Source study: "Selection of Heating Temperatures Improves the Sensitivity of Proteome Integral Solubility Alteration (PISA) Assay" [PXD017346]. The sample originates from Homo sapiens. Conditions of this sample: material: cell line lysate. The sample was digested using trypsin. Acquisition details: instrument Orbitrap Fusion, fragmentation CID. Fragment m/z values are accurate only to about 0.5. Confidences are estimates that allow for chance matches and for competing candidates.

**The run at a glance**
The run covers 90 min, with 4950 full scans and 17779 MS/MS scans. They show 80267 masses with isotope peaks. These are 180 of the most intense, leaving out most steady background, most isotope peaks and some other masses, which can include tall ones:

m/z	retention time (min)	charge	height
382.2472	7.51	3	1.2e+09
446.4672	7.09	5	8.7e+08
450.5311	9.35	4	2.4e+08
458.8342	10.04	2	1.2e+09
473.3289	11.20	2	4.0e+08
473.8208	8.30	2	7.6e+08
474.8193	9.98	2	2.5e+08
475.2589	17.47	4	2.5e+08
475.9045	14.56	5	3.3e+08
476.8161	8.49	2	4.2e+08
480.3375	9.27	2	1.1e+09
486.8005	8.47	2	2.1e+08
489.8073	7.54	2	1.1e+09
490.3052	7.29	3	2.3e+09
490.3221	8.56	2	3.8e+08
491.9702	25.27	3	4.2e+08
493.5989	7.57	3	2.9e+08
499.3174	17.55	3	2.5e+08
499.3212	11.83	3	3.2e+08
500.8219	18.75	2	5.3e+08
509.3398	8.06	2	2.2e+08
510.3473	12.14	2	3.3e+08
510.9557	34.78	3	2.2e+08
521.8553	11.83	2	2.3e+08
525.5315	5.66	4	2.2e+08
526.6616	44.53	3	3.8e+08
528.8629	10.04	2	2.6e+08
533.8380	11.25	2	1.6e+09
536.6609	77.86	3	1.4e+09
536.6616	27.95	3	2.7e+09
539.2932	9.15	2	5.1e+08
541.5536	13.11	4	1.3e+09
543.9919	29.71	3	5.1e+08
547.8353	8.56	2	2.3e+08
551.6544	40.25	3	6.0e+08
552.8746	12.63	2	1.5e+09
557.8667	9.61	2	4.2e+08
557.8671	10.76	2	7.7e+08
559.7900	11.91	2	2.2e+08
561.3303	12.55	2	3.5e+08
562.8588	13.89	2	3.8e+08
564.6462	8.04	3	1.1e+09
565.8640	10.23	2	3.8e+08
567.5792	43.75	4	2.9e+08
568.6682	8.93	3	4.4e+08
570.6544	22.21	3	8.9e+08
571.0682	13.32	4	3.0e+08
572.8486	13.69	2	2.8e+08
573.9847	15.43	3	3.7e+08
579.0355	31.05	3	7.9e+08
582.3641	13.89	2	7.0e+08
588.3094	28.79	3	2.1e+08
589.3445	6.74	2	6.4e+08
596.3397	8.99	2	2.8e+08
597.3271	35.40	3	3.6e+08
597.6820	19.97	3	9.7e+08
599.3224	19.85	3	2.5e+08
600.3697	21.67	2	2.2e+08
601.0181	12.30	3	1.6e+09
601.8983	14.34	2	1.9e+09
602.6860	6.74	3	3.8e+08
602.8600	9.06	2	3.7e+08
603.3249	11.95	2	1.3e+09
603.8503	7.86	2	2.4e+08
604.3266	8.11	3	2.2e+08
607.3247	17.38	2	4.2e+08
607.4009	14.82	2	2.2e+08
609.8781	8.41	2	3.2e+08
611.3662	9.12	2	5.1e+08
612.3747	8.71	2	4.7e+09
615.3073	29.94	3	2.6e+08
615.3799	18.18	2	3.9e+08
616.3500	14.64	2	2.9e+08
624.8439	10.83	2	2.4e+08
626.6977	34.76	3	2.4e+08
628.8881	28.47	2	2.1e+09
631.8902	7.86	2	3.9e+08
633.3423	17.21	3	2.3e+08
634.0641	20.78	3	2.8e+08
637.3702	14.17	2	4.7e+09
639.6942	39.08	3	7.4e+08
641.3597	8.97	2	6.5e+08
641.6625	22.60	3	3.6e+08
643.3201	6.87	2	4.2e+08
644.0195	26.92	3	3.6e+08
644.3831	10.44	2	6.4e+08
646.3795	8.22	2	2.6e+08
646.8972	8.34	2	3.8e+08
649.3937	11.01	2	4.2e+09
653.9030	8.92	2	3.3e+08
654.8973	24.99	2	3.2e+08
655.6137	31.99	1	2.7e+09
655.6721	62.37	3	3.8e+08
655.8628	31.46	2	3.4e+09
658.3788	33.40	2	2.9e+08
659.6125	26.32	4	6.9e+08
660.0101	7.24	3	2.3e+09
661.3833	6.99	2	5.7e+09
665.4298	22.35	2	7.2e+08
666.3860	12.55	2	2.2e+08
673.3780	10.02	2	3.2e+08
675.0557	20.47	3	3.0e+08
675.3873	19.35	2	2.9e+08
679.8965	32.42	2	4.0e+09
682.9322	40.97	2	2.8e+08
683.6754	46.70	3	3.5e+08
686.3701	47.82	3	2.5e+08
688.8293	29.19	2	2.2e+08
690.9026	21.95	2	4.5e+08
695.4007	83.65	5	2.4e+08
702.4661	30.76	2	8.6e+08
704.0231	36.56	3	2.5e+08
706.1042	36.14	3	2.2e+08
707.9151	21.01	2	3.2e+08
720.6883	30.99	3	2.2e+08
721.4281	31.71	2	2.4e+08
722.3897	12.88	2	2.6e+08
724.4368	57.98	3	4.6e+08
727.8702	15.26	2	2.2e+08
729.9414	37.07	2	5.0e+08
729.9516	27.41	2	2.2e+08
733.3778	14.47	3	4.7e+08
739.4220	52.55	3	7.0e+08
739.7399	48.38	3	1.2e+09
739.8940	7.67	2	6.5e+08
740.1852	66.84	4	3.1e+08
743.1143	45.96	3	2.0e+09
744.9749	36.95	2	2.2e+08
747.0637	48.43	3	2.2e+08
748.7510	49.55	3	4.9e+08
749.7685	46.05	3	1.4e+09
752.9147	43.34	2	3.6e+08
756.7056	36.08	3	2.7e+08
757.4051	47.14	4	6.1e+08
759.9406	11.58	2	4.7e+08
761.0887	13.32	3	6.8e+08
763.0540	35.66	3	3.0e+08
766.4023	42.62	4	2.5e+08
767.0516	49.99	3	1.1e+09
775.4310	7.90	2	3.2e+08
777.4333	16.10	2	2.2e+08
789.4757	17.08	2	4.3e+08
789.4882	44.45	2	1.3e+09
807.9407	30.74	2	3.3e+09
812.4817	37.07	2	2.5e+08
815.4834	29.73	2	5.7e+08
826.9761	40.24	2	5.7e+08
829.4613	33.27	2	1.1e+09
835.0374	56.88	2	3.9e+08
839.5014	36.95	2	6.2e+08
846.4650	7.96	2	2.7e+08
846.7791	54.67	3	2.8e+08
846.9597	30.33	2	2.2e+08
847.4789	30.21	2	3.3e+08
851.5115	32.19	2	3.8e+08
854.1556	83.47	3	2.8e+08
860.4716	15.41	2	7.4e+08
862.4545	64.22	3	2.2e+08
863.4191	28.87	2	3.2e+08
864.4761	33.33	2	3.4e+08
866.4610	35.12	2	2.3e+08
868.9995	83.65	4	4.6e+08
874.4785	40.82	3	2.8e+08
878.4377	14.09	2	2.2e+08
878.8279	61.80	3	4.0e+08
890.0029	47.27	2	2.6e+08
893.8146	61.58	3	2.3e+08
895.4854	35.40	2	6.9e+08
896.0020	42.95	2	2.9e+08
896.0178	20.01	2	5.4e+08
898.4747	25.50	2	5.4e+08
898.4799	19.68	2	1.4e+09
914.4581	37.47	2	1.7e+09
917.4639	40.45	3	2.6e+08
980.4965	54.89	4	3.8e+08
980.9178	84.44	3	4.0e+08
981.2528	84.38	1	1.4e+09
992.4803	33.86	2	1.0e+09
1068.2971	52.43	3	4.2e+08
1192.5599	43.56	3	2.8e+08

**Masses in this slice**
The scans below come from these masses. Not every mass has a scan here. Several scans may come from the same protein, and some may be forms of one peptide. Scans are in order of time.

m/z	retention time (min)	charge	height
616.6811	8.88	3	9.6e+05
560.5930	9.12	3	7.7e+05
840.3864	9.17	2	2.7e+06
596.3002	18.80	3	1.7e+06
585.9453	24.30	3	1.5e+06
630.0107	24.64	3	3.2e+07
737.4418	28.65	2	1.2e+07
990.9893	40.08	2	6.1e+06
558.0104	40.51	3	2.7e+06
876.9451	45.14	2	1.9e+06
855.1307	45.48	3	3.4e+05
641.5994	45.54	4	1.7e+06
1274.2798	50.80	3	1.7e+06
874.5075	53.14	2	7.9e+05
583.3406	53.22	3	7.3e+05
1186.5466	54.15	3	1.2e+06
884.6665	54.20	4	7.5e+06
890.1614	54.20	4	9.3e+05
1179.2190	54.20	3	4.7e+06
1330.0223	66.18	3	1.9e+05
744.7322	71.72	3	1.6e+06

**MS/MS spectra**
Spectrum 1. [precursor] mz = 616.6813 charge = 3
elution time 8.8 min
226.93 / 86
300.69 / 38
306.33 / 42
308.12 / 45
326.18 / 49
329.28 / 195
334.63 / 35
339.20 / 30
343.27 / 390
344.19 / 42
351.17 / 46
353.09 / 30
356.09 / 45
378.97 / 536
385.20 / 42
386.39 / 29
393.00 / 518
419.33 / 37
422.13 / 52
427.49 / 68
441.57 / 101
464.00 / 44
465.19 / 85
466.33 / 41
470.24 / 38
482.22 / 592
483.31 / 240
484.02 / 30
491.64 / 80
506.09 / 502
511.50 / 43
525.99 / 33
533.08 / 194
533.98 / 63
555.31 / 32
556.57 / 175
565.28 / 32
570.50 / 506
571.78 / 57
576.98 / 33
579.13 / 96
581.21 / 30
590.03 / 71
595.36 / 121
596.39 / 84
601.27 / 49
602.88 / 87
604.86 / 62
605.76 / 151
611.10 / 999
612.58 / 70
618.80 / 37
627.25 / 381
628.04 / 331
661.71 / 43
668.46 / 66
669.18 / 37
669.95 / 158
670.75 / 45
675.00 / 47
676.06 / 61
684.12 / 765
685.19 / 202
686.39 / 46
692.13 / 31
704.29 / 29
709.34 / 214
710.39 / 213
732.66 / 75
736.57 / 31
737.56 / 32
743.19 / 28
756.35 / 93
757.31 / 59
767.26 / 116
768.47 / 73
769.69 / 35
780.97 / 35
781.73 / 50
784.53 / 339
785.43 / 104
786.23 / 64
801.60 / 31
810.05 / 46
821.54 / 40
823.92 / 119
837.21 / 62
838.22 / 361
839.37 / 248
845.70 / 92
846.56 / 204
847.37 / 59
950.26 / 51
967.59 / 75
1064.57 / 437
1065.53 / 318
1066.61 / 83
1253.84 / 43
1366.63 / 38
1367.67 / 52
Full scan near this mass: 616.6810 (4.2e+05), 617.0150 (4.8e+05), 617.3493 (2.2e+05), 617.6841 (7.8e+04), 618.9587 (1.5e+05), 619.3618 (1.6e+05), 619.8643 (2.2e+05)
Suggested sequence: (tmt)-RQNGVPEENLPPIR (secure)
From: RNA polymerase II-associated protein 3 (RPAP3, Q9H6T3)
Fragment assignments:
mz,ion
343.27,b4++
385.20,y3+
393.00,b5++
441.57,b6++
465.19,y4-NH3+
482.22,y4+
483.31,y4+ 13C
506.09,b7++
533.08,y9++
570.50,b8++
595.36,y5+
627.25,b9++
684.12,b10++
709.34,y6+
756.35,a5+
767.26,b5-NH3+
780.97,b12++
784.53,b5+
785.43,b5+ 13C
838.22,y7+
839.37,y7+ 13C
1064.57,y9+
1065.53,y9+ 13C
1366.63,b10+

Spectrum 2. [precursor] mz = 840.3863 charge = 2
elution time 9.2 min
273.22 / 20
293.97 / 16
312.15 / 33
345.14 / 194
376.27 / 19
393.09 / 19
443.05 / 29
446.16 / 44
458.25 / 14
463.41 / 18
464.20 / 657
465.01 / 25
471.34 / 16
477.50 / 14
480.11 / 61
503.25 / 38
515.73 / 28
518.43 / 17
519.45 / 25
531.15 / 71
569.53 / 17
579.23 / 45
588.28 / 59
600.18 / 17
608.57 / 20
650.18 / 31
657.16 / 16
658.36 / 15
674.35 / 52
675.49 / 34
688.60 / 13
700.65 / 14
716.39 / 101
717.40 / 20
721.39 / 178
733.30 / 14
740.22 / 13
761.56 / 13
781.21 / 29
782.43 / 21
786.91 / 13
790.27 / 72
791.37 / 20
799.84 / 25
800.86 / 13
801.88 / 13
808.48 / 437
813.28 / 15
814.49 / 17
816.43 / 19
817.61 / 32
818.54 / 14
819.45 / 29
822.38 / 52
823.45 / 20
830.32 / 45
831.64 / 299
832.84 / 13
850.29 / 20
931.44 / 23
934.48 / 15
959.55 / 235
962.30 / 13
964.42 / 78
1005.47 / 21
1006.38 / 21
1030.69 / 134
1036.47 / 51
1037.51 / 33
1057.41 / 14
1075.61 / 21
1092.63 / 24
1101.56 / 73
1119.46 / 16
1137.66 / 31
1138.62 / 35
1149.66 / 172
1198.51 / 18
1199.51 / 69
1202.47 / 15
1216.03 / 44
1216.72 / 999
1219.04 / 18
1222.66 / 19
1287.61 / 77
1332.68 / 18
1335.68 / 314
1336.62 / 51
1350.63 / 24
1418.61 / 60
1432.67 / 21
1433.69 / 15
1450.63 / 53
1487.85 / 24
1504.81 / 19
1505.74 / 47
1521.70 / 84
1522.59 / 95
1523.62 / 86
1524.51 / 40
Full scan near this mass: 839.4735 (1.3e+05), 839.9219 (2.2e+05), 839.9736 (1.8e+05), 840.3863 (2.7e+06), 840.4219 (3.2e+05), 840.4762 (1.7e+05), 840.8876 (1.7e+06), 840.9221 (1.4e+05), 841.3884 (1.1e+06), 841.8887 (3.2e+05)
Suggested sequence: (tmt)-DWGQNEAADAMSR (secure)
From: DNA-directed RNA polymerase III subunit RPC1 (POLR3A, O14802)
Fragment assignments:
mz,ion
345.14,b1+
446.16,y4-H2O+
464.20,y4+
465.01,y4+ 13C
503.25,a2+
531.15,b2+
579.23,y5+
588.28,b3+
650.18,y6+
716.39,b4+
717.40,b4+ 13C
721.39,y7+
830.32,b5+
831.64,parent-H2O++
931.44,a6+
959.55,b6+
964.42,y9+
1030.69,b7+
1075.61,y10-NH3+
1092.63,y10+
1101.56,b8+
1149.66,y11+
1199.51,b9-NH3+
1216.72,b9+
1287.61,b10+
1335.68,y12+
1336.62,y12+ 13C
1418.61,b11+
1505.74,b12+

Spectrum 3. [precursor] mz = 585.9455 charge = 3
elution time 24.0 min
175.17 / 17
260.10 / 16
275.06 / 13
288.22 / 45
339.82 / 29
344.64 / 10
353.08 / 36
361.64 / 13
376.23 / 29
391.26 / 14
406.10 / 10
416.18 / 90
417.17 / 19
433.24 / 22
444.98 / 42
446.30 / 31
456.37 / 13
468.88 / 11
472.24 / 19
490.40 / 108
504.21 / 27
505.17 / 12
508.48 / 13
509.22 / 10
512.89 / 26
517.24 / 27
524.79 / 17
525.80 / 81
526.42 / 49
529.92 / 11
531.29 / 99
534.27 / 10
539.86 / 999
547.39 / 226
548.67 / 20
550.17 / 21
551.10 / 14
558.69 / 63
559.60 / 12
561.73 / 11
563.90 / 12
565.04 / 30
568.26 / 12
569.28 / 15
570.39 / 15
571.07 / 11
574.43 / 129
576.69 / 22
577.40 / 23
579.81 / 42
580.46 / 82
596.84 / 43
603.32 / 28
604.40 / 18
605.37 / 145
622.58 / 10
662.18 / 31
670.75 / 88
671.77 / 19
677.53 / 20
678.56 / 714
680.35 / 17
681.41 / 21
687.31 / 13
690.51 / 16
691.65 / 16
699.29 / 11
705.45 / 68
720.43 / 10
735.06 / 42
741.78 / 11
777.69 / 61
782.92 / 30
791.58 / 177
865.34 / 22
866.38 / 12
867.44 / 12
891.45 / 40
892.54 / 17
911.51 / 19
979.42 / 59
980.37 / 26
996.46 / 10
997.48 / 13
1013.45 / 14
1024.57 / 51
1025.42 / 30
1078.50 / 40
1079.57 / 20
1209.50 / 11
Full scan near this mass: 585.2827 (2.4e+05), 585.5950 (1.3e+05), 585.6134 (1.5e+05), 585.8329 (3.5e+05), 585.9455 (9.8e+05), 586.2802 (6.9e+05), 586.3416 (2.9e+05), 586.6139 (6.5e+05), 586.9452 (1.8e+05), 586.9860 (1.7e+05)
Suggested sequence: (tmt)-NTEMC(cam)NVMMQLR (secure)
From: SWI/SNF-related matrix-associated actin-dependent regulator of chromatin subfamily A containing DEAD/H box 1 (SMARCAD1, Q9H4L7)
Fragment assignments:
mz,ion
288.22,y2+
339.82,y5++
416.18,y3+
417.17,y3+ 13C
446.30,y7++
490.40,b6++
526.42,y8++
539.86,b7++
547.39,y4+
574.43,b3+
605.37,b8++
670.75,b9++
678.56,y5+
705.45,b4+
735.06,b10++
791.58,b11++
865.34,b5+
866.38,b5+ 13C
891.45,y7+
892.54,y7+ 13C
979.42,b6+
980.37,b6+ 13C
1078.50,b7+
1079.57,b7+ 13C

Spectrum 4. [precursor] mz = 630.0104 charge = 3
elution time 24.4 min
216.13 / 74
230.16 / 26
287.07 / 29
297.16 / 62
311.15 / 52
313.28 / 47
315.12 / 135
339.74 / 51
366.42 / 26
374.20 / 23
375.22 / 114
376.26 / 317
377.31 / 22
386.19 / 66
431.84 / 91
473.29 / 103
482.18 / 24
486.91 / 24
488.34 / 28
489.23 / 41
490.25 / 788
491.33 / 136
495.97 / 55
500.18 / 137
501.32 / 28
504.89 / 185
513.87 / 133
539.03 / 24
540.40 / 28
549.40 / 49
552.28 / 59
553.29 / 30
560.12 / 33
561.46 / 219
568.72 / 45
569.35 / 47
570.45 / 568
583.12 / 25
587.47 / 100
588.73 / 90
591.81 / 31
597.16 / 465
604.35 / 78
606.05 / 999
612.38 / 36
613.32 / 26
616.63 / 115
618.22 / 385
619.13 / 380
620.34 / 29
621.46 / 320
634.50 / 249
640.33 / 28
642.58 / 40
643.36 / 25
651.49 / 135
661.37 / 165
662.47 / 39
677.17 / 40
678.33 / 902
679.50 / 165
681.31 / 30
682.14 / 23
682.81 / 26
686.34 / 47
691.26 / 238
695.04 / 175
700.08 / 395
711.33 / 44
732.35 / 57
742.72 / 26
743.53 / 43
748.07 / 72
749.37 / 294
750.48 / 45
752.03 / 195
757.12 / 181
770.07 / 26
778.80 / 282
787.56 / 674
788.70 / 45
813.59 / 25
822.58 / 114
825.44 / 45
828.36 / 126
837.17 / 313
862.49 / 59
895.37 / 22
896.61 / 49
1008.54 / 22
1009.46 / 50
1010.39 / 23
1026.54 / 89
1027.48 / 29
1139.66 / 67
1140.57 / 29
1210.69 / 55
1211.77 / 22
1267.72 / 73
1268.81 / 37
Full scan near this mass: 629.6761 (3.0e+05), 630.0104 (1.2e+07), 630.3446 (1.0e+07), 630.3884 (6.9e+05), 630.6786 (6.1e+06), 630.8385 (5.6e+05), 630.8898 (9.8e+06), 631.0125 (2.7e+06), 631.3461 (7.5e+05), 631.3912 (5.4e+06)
Suggested sequence: NTVANSPQTLLAGMNK(tmt) (secure)
From: ATP-binding cassette sub-family E member 1 (ABCE1, P61221)
Fragment assignments:
mz,ion
216.13,b2+
297.16,b3-H2O+
315.12,b3+
375.22,y5++
376.26,y1+
377.31,y1+ 13C
386.19,b4+
431.84,y6++
473.29,y2-NH3+
482.18,b5-H2O+
490.25,y2+
491.33,y2+ 13C
500.18,b5+
501.32,b5+ 13C
504.89,b10-H2O++
513.87,b10++
561.46,b11-H2O++
570.45,b11++
606.05,b12++
621.46,y3+
634.50,b13++
651.49,y10++
661.37,y4-NH3+
662.47,y4-NH3+ 13C
678.33,y4+
679.50,y4+ 13C
691.26,b14-H2O++ or b14-NH3++
695.04,y11++
700.08,b14++
732.35,y5-NH3+
749.37,y5+
750.48,y5+ 13C
752.03,y12++
757.12,b15++
787.56,y13++
837.17,y14++
862.49,y6+
895.37,b9-H2O+
1026.54,b10+
1027.48,b10+ 13C
1139.66,b11+
1140.57,b11+ 13C
1210.69,b12+
1211.77,b12+ 13C
1267.72,b13+
1268.81,b13+ 13C

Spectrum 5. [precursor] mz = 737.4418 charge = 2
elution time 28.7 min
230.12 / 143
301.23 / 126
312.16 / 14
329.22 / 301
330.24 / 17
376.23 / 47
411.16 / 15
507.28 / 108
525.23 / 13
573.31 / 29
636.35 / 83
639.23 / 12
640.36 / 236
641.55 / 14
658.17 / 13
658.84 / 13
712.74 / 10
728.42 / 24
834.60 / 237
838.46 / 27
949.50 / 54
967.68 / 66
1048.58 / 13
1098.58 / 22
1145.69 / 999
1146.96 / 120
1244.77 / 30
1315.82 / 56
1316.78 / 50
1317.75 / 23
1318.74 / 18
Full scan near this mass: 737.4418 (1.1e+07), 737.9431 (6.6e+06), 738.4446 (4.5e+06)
Suggested sequence: (tmt)-VPVDVVEMK(tmt) (secure)
From: Eukaryotic translation initiation factor 3 subunit B (EIF3B, P55884)
Fragment assignments:
mz,ion
301.23,a1+
329.22,b1+
376.23,y1+
507.28,y2+ or b3-H2O+
573.31,y8++
636.35,y3+
640.36,b4+
641.55,b4+ 13C
728.42,parent-H2O++
834.60,y5+
838.46,b6+
967.68,b7+
1048.58,y7+
1098.58,b8+
1145.69,y8+

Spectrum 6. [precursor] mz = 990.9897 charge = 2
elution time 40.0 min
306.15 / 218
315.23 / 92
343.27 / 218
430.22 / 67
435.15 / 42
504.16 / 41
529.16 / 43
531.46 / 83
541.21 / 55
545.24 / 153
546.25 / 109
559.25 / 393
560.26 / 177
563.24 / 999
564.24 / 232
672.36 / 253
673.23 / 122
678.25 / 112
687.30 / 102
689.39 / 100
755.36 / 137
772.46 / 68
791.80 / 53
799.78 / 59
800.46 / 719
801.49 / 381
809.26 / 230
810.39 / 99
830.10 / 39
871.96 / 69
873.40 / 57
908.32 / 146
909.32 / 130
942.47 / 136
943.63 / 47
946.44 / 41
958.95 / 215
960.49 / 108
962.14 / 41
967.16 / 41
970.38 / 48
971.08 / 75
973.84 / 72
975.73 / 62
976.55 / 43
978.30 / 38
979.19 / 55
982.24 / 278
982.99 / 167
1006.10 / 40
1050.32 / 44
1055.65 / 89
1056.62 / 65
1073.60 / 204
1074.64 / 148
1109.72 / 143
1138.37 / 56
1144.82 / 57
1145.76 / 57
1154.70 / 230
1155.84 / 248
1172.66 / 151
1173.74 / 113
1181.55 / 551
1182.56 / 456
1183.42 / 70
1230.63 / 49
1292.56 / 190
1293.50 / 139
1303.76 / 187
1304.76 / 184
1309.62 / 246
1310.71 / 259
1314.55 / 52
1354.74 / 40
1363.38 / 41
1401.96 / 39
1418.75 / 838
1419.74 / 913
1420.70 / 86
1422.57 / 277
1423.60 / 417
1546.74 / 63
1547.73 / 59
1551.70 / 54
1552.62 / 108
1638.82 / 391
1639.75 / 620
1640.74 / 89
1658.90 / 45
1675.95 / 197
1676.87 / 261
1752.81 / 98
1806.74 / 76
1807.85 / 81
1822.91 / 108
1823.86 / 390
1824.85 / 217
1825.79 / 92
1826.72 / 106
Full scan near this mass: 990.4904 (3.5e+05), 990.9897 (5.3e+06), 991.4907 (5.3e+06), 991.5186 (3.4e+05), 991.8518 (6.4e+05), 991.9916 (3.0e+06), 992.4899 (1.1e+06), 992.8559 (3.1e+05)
Suggested sequence: (tmt)-ISELQWSVMDQEMR (secure)
From: Mitotic spindle assembly checkpoint protein MAD1 (MAD1L1, Q9Y6D9)
Fragment assignments:
mz,ion
306.15,y2+
315.23,a1+
343.27,b1+
430.22,b2+
435.15,y3+
531.46,a3+
541.21,b3-H2O+
545.24,y4-H2O+
559.25,b3+
560.26,b3+ 13C
563.24,y4+
564.24,y4+ 13C
672.36,b4+
673.23,b4+ 13C
678.25,y5+
772.46,a5+
800.46,b5+
801.49,b5+ 13C
809.26,y6+
810.39,y6+ 13C
908.32,y7+
978.30,y8-NH3+
982.24,parent-H2O++
1055.65,b7-H2O+
1073.60,b7+
1074.64,b7+ 13C
1154.70,b8-H2O+
1172.66,b8+
1173.74,b8+ 13C
1181.55,y9+
1182.56,y9+ 13C
1292.56,y10-NH3+
1293.50,y10-NH3+ 13C
1303.76,b9+
1304.76,b9+ 13C
1309.62,y10+
1418.75,b10+
1419.74,b10+ 13C
1422.57,y11+
1546.74,b11+
1547.73,b11+ 13C
1551.70,y12+
1638.82,y13+
1658.90,b12-NH3+
1675.95,b12+
1806.74,b13+
1807.85,b13+ 13C

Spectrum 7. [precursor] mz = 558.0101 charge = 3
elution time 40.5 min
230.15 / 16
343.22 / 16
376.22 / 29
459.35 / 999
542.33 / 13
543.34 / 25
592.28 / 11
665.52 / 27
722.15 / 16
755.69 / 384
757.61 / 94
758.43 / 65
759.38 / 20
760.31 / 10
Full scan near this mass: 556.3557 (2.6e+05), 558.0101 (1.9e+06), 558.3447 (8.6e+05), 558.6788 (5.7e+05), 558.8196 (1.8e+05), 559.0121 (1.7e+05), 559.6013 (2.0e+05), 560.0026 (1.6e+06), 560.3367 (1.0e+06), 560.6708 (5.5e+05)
Suggested sequence: unknown

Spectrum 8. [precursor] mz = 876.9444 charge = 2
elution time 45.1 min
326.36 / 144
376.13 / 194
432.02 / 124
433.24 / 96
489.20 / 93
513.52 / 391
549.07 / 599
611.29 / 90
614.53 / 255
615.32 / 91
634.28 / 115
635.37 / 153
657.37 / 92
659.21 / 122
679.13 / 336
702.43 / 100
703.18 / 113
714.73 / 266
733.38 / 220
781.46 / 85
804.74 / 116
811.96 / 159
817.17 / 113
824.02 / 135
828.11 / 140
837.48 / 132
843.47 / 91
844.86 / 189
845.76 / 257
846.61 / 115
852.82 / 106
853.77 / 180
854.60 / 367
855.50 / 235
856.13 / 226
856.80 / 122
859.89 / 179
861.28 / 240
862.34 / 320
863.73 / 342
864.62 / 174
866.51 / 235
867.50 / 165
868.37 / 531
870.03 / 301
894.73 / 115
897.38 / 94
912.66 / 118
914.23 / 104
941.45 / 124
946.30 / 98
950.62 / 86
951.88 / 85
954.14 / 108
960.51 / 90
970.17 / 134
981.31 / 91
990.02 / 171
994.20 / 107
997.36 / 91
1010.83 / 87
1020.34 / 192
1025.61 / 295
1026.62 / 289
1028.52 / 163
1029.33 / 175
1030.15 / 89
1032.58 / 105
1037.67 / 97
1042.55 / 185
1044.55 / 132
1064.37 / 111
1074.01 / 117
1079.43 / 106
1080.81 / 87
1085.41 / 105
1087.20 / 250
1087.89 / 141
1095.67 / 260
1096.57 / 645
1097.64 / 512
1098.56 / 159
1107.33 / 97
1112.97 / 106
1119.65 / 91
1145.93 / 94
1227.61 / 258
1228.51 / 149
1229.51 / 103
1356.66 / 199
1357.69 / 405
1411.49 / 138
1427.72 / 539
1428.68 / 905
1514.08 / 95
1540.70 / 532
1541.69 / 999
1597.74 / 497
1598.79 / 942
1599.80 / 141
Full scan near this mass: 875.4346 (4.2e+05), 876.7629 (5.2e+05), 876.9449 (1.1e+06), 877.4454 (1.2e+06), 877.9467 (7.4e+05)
Suggested sequence: (tmt)-LYQVEYAMEAIGH (secure)
From: Proteasome subunit alpha type-4 (PSMA4, P25789)
Fragment assignments:
mz,ion
326.36,y3+
634.28,b3+
657.37,y6+
733.38,b4+
862.34,b5+
1020.34,y9+
1025.61,b6+
1096.57,b7+
1097.64,b7+ 13C
1119.65,y10+
1227.61,b8+
1228.51,b8+ 13C
1356.66,b9+
1427.72,b10+
1540.70,b11+
1597.74,b12+

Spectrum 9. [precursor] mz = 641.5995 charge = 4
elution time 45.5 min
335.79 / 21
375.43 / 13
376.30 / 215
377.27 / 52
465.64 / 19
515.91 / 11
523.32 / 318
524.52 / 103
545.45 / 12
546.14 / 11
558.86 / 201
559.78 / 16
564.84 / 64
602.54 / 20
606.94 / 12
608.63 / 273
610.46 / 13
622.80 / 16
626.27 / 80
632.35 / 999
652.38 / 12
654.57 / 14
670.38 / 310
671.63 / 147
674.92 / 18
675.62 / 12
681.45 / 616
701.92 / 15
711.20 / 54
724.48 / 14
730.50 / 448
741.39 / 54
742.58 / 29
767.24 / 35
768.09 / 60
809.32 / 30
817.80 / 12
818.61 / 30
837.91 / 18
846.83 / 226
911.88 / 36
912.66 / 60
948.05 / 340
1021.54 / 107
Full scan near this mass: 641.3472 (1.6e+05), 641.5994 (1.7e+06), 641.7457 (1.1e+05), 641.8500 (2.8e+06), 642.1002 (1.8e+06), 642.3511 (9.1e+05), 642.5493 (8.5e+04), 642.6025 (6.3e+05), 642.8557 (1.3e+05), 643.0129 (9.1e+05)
Suggested sequence: (tmt)-IGPQHQAGSDSLLTGMAFFK(tmt) (secure)
From: CCR4-NOT transcription complex subunit 7 (CNOT7, Q9UIV1)
Fragment assignments:
mz,ion
335.79,y3++
376.30,y1+
377.27,y1+ 13C
523.32,y2+
670.38,y3+
711.20,b12++
741.39,y4+
742.58,y4+ 13C
767.24,b13++
846.83,b15++
911.88,b16++

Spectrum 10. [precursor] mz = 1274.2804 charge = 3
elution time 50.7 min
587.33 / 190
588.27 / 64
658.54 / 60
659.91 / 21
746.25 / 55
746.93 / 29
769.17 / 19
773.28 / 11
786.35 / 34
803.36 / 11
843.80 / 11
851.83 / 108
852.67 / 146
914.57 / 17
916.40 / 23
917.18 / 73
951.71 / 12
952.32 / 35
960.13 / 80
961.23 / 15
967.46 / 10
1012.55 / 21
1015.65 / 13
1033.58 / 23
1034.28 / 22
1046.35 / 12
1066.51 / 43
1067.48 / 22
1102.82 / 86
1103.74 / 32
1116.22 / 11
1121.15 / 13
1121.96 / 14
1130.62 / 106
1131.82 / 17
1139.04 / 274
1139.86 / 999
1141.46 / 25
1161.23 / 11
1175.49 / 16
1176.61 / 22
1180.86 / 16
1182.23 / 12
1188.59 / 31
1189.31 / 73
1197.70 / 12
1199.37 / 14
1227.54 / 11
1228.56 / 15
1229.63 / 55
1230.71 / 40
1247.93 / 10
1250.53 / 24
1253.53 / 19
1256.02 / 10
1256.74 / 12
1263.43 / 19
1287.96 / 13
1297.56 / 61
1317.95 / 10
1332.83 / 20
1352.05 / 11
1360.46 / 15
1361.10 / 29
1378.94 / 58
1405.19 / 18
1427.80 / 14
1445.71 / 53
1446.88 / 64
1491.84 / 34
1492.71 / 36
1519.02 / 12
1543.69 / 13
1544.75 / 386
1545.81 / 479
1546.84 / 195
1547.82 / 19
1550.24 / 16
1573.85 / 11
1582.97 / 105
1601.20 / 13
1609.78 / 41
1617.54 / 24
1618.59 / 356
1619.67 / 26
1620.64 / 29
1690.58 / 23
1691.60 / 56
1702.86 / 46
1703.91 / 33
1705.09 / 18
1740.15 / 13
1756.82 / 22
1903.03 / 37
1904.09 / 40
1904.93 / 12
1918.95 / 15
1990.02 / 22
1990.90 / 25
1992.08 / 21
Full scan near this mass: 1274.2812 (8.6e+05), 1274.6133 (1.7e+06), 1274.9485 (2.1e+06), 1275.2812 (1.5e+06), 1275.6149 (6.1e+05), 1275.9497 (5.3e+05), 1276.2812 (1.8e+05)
Suggested sequence: (tmt)-IGEFC(cam)MVYSEVPNFSEPNPEYSTQQAPNK(tmt) (secure)
From: SOSS complex subunit B1 (NABP2, Q9BQ15)
Fragment assignments:
mz,ion
587.33,y3+
588.27,y3+ 13C
658.54,y4+
786.35,y5+
851.83,y13++
916.40,y14++
960.13,y15++
1033.58,y16++
1066.51,b7+
1067.48,b7+ 13C
1102.82,y8+
1103.74,y8+ 13C
1139.04,y18++
1188.59,y19++
1229.63,b8+
1230.71,b8+ 13C
1445.71,b10+
1491.84,y11+
1544.75,b11+
1702.86,y13+
1703.91,y13+ 13C
1903.03,b14+
1904.09,b14+ 13C
1918.95,y15+
1990.02,b15+
1990.90,b15+ 13C

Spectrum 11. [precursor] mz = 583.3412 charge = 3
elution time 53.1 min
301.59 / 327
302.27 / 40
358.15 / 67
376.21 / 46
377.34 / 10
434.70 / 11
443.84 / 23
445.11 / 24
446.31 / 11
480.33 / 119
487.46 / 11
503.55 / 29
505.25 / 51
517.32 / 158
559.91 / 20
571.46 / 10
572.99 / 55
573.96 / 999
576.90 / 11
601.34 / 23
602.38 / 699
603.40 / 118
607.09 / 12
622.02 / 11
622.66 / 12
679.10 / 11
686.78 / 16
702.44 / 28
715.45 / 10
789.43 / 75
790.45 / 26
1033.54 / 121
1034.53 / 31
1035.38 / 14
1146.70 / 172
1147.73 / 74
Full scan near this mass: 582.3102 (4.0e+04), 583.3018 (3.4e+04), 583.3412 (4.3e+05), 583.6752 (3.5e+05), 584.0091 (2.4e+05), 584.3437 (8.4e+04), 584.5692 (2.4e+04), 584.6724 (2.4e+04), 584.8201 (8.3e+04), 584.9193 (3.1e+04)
Suggested sequence: (tmt)-LMDISPFLPEK(tmt) (secure)
From: Microtubule cross-linking factor 1 (MTCL1, Q9Y4B5)
Fragment assignments:
mz,ion
301.59,y3++
376.21,y1+
377.34,y1+ 13C
443.84,b6++
480.33,y6++
505.25,y2+
517.32,b7++
573.96,b8++
602.38,y3+
603.40,y3+ 13C
702.44,b4+
715.45,y4+
789.43,b5+
790.45,b5+ 13C
1033.54,b7+
1034.53,b7+ 13C
1146.70,b8+
1147.73,b8+ 13C

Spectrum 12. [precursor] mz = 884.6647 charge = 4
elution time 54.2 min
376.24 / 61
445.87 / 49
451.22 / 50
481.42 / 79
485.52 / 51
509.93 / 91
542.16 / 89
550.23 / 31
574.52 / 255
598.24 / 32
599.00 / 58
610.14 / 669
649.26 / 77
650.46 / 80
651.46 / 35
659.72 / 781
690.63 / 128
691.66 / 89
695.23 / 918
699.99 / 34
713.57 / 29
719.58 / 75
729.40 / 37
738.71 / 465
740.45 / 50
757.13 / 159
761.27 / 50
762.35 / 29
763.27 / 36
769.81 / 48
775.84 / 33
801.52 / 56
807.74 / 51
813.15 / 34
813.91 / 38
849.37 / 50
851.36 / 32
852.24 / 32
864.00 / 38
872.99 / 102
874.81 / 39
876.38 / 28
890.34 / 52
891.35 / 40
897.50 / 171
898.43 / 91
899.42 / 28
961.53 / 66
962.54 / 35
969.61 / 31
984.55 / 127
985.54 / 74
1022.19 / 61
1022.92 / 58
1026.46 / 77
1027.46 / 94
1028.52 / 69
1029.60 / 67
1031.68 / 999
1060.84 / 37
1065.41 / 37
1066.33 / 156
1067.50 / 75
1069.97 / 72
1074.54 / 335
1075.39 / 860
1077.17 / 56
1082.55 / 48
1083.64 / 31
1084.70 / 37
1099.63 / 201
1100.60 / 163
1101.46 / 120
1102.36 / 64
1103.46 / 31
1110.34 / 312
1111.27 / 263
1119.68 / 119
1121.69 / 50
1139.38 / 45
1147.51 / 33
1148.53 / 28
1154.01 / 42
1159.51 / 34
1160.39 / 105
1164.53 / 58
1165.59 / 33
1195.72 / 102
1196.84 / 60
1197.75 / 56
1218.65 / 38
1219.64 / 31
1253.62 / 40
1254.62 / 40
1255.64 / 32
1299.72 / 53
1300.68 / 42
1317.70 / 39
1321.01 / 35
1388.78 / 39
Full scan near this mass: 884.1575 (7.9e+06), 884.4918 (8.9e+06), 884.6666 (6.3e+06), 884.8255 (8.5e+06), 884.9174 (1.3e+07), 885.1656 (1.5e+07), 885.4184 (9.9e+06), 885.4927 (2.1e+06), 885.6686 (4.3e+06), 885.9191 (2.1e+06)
Suggested sequence: (tmt)-EEMAAEAGEAVASPMDDGFVSLDSPSYVLYR (secure)
From: Protein farnesyltransferase/geranylgeranyltransferase type-1 subunit alpha (FNTA, P49354)
Fragment assignments:
mz,ion
451.22,y3+
509.93,b8++
574.52,b9++
610.14,b10++
650.46,y11++
690.63,b4+
695.23,y5-H2O+ or b12++
713.57,y5+
738.71,b13++
890.34,b6+
897.50,y7+
898.43,y7+ 13C
961.53,b7+
962.54,b7+ 13C
984.55,y8+
985.54,y8+ 13C
1074.54,y19++
1099.63,y9+
1100.60,y9+ 13C
1110.34,y20++
1147.51,b9+
1148.53,b9+ 13C
1218.65,b10+
1219.64,b10+ 13C
1317.70,b11+
1388.78,b12+

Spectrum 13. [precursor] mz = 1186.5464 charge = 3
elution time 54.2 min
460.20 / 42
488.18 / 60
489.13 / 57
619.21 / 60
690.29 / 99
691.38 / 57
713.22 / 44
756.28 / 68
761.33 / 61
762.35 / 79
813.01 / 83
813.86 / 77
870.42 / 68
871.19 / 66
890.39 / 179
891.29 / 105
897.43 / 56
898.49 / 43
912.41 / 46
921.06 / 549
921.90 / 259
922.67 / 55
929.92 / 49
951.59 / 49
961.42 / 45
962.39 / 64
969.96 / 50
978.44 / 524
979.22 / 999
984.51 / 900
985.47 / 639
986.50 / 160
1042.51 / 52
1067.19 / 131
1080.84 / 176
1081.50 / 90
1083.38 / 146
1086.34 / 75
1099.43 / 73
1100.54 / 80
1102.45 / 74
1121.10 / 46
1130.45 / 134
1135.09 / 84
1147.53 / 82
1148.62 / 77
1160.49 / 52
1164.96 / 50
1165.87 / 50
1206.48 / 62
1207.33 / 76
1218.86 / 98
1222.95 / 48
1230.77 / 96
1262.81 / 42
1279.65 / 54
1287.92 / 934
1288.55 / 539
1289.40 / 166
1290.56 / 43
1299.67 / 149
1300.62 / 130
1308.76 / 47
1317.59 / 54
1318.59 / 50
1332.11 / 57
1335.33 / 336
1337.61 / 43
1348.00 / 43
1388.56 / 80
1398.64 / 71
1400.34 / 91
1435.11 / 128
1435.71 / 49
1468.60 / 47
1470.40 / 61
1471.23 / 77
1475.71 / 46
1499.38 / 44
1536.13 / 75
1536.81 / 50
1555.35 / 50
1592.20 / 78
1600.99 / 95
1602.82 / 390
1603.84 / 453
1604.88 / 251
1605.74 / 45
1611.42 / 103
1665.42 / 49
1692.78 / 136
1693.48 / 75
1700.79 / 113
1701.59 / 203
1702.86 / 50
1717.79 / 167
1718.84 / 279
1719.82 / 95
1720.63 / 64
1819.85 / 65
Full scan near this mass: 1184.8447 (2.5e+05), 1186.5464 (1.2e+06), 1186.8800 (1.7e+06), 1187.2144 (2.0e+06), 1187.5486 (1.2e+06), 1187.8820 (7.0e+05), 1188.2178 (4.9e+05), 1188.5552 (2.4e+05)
Against scan 12, the neutral mass is about 21.99 Da heavier. Shared peaks include that scan's b4+, b6+, b7+, b9+, b11+, b12+, y7+ and y8+.
Suggested sequence: (tmt)-EEMAAEAGEAVASPMDDGFVSLDSPSYVLYR with a sodium ion in place of a proton (+21.982 Da); the site is not settled (probable)
From: Protein farnesyltransferase/geranylgeranyltransferase type-1 subunit alpha (FNTA, P49354)
Fragment assignments:
mz,ion
460.20,a2+
488.18,b2+
619.21,b3+
690.29,b4+
691.38,b4+ 13C
761.33,b5+
890.39,b6+
891.29,b6+ 13C
897.43,y7+
921.06,b16++
961.42,b7+
978.44,b17++
984.51,y8+
985.47,y8+ 13C
1080.84,b19++
1081.50,y9-H2O+
1130.45,b20++ or b9-NH3+
1147.53,b9+
1287.92,b23++
1299.67,y11+
1300.62,y11+ 13C
1317.59,b11+
1318.59,b11+ 13C
1388.56,b12+
1398.64,y12+
1435.11,y27++
1470.40,y28++
1475.71,b13+
1602.82,y14+
1603.84,y14+ 13C
1700.79,y15-NH3+
1717.79,y15+

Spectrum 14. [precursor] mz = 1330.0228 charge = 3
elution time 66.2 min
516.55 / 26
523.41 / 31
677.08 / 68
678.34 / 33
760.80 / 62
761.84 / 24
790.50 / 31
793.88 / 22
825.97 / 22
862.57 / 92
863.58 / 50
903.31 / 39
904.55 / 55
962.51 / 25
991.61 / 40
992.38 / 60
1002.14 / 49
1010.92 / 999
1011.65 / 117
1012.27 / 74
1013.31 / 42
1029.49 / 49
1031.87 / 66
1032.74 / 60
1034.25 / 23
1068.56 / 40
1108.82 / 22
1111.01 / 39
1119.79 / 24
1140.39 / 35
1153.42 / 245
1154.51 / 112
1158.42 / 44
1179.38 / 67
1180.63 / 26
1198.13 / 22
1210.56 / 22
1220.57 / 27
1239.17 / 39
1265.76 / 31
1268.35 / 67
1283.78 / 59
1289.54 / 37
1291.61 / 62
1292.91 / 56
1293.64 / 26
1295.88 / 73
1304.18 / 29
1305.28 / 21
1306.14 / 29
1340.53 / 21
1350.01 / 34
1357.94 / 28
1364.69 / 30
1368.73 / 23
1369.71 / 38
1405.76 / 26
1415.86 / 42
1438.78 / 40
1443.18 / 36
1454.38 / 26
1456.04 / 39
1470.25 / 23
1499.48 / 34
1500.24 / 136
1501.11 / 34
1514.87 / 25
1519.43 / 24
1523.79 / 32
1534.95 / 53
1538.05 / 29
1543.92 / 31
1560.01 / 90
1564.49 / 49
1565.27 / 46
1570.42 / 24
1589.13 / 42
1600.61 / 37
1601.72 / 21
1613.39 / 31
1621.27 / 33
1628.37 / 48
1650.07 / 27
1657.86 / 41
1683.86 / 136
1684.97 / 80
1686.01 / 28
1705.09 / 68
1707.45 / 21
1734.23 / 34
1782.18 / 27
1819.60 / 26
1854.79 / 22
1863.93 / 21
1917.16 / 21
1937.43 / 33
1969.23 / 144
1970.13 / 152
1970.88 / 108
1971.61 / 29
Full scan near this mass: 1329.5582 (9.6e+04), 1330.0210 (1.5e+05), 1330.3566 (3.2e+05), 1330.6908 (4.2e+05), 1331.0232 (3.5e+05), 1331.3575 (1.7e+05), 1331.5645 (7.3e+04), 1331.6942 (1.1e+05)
Suggested sequence: (tmt)-SSTGDIIQFIYGGDGLDPAAMEGK(tmt)DEPLEFK(tmt) (secure)
From: DNA-directed RNA polymerase III subunit RPC1 (POLR3A, O14802)
Fragment assignments:
mz,ion
523.41,y2+
790.50,b6+
862.57,y5+
863.58,y5+ 13C
991.61,y6+
1010.92,y14++
1153.42,y17++
1239.17,y19++
1291.61,b10+
1405.76,y22++
1650.07,y10+
1683.86,b14+
1684.97,b14+ 13C
1969.23,b17+
1970.13,b17+ 13C

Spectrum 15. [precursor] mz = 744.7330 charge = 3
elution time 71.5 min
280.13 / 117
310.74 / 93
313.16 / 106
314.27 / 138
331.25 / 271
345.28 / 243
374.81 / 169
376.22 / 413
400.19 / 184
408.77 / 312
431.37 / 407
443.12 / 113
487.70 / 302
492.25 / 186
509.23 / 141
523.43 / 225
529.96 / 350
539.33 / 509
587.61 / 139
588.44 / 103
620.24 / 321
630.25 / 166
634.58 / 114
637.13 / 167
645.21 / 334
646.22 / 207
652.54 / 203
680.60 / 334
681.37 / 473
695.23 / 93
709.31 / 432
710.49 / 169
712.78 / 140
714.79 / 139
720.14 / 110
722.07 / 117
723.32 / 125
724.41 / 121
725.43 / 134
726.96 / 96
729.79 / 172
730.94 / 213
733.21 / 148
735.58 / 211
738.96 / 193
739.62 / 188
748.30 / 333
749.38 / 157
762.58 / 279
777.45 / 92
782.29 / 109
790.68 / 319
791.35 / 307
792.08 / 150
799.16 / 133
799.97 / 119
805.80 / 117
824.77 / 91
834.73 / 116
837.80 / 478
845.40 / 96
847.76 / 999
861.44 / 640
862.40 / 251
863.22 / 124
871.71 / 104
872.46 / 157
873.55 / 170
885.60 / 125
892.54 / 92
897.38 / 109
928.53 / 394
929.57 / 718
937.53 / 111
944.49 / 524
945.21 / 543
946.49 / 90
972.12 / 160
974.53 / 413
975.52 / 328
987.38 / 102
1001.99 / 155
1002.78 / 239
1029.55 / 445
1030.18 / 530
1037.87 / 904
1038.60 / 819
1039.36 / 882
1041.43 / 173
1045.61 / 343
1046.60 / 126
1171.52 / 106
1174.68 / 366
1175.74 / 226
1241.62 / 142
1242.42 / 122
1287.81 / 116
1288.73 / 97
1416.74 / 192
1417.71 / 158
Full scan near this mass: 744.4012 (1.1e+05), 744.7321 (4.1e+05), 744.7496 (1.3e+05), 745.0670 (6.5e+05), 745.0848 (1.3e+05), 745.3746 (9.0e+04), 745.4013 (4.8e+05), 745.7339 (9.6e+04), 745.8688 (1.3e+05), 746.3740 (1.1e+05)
Suggested sequence: (tmt)-DFQQLLAELEQEVERR (secure)
From: 2-oxoglutarate and iron-dependent oxygenase domain-containing protein 2 (OGFOD2, Q6N063)
Fragment assignments:
mz,ion
313.16,y2-H2O+
331.25,y2+
345.28,b1+
408.77,y6++
492.25,b2+
529.96,y8++
620.24,b3+
630.25,y15+++ or y10++
709.31,b10++
738.96,parent-H2O+++
748.30,b4+
749.38,b4+ 13C
837.80,b12++
861.44,b5+
862.40,b5+ 13C
944.49,y15++
974.53,b6+
975.52,b6+ 13C
1029.55,b15++
1045.61,b7+
1046.60,b7+ 13C
1174.68,b8+
1175.74,b8+ 13C
1287.81,b9+
1288.73,b9+ 13C
1416.74,b10+
1417.71,b10+ 13C

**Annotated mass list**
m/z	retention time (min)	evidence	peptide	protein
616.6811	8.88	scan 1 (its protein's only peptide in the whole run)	(tmt)-RQNGVPEENLPPIR	RPAP3 (rests on one peptide)
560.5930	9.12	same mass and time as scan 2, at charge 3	(tmt)-DWGQNEAADAMSR	POLR3A
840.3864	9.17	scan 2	(tmt)-DWGQNEAADAMSR	POLR3A
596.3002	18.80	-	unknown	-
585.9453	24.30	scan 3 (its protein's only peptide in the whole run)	(tmt)-NTEMC(cam)NVMMQLR	SMARCAD1 (rests on one peptide)
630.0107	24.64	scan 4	NTVANSPQTLLAGMNK(tmt)	ABCE1
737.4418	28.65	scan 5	(tmt)-VPVDVVEMK(tmt)	EIF3B
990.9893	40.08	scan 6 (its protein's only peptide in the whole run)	(tmt)-ISELQWSVMDQEMR	MAD1L1 (rests on one peptide)
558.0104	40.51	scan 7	unknown	-
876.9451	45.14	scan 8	(tmt)-LYQVEYAMEAIGH	PSMA4
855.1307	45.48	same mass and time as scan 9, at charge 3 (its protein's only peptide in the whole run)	(tmt)-IGPQHQAGSDSLLTGMAFFK(tmt)	CNOT7 (rests on one peptide)
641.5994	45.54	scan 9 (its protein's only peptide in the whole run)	(tmt)-IGPQHQAGSDSLLTGMAFFK(tmt)	CNOT7 (rests on one peptide)
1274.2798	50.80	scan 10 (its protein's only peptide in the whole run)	(tmt)-IGEFC(cam)MVYSEVPNFSEPNPEYSTQQAPNK(tmt)	NABP2 (rests on one peptide)
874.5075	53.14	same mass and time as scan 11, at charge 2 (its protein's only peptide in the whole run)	(tmt)-LMDISPFLPEK(tmt)	MTCL1 (rests on one peptide)
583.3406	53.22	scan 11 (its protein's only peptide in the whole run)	(tmt)-LMDISPFLPEK(tmt)	MTCL1 (rests on one peptide)
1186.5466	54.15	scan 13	(tmt)-EEMAAEAGEAVASPMDDGFVSLDSPSYVLYR plus a sodium ion in place of a proton (+21.982 Da), site not determined	FNTA
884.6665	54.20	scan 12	(tmt)-EEMAAEAGEAVASPMDDGFVSLDSPSYVLYR	FNTA
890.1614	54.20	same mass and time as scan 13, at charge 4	(tmt)-EEMAAEAGEAVASPMDDGFVSLDSPSYVLYR with a sodium ion in place of a proton (+21.982 Da) (unlocalised)	FNTA
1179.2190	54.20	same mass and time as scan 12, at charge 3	(tmt)-EEMAAEAGEAVASPMDDGFVSLDSPSYVLYR	FNTA
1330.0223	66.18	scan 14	(tmt)-SSTGDIIQFIYGGDGLDPAAMEGK(tmt)DEPLEFK(tmt)	POLR3A
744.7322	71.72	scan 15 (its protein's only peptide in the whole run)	(tmt)-DFQQLLAELEQEVERR	OGFOD2 (rests on one peptide)

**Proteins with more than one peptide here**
- Scans 2 and 14: 2 peptides of DNA-directed RNA polymerase III subunit RPC1 (POLR3A, O14802). These scans cover residues 670-682 and 892-922 of its 1390 residues.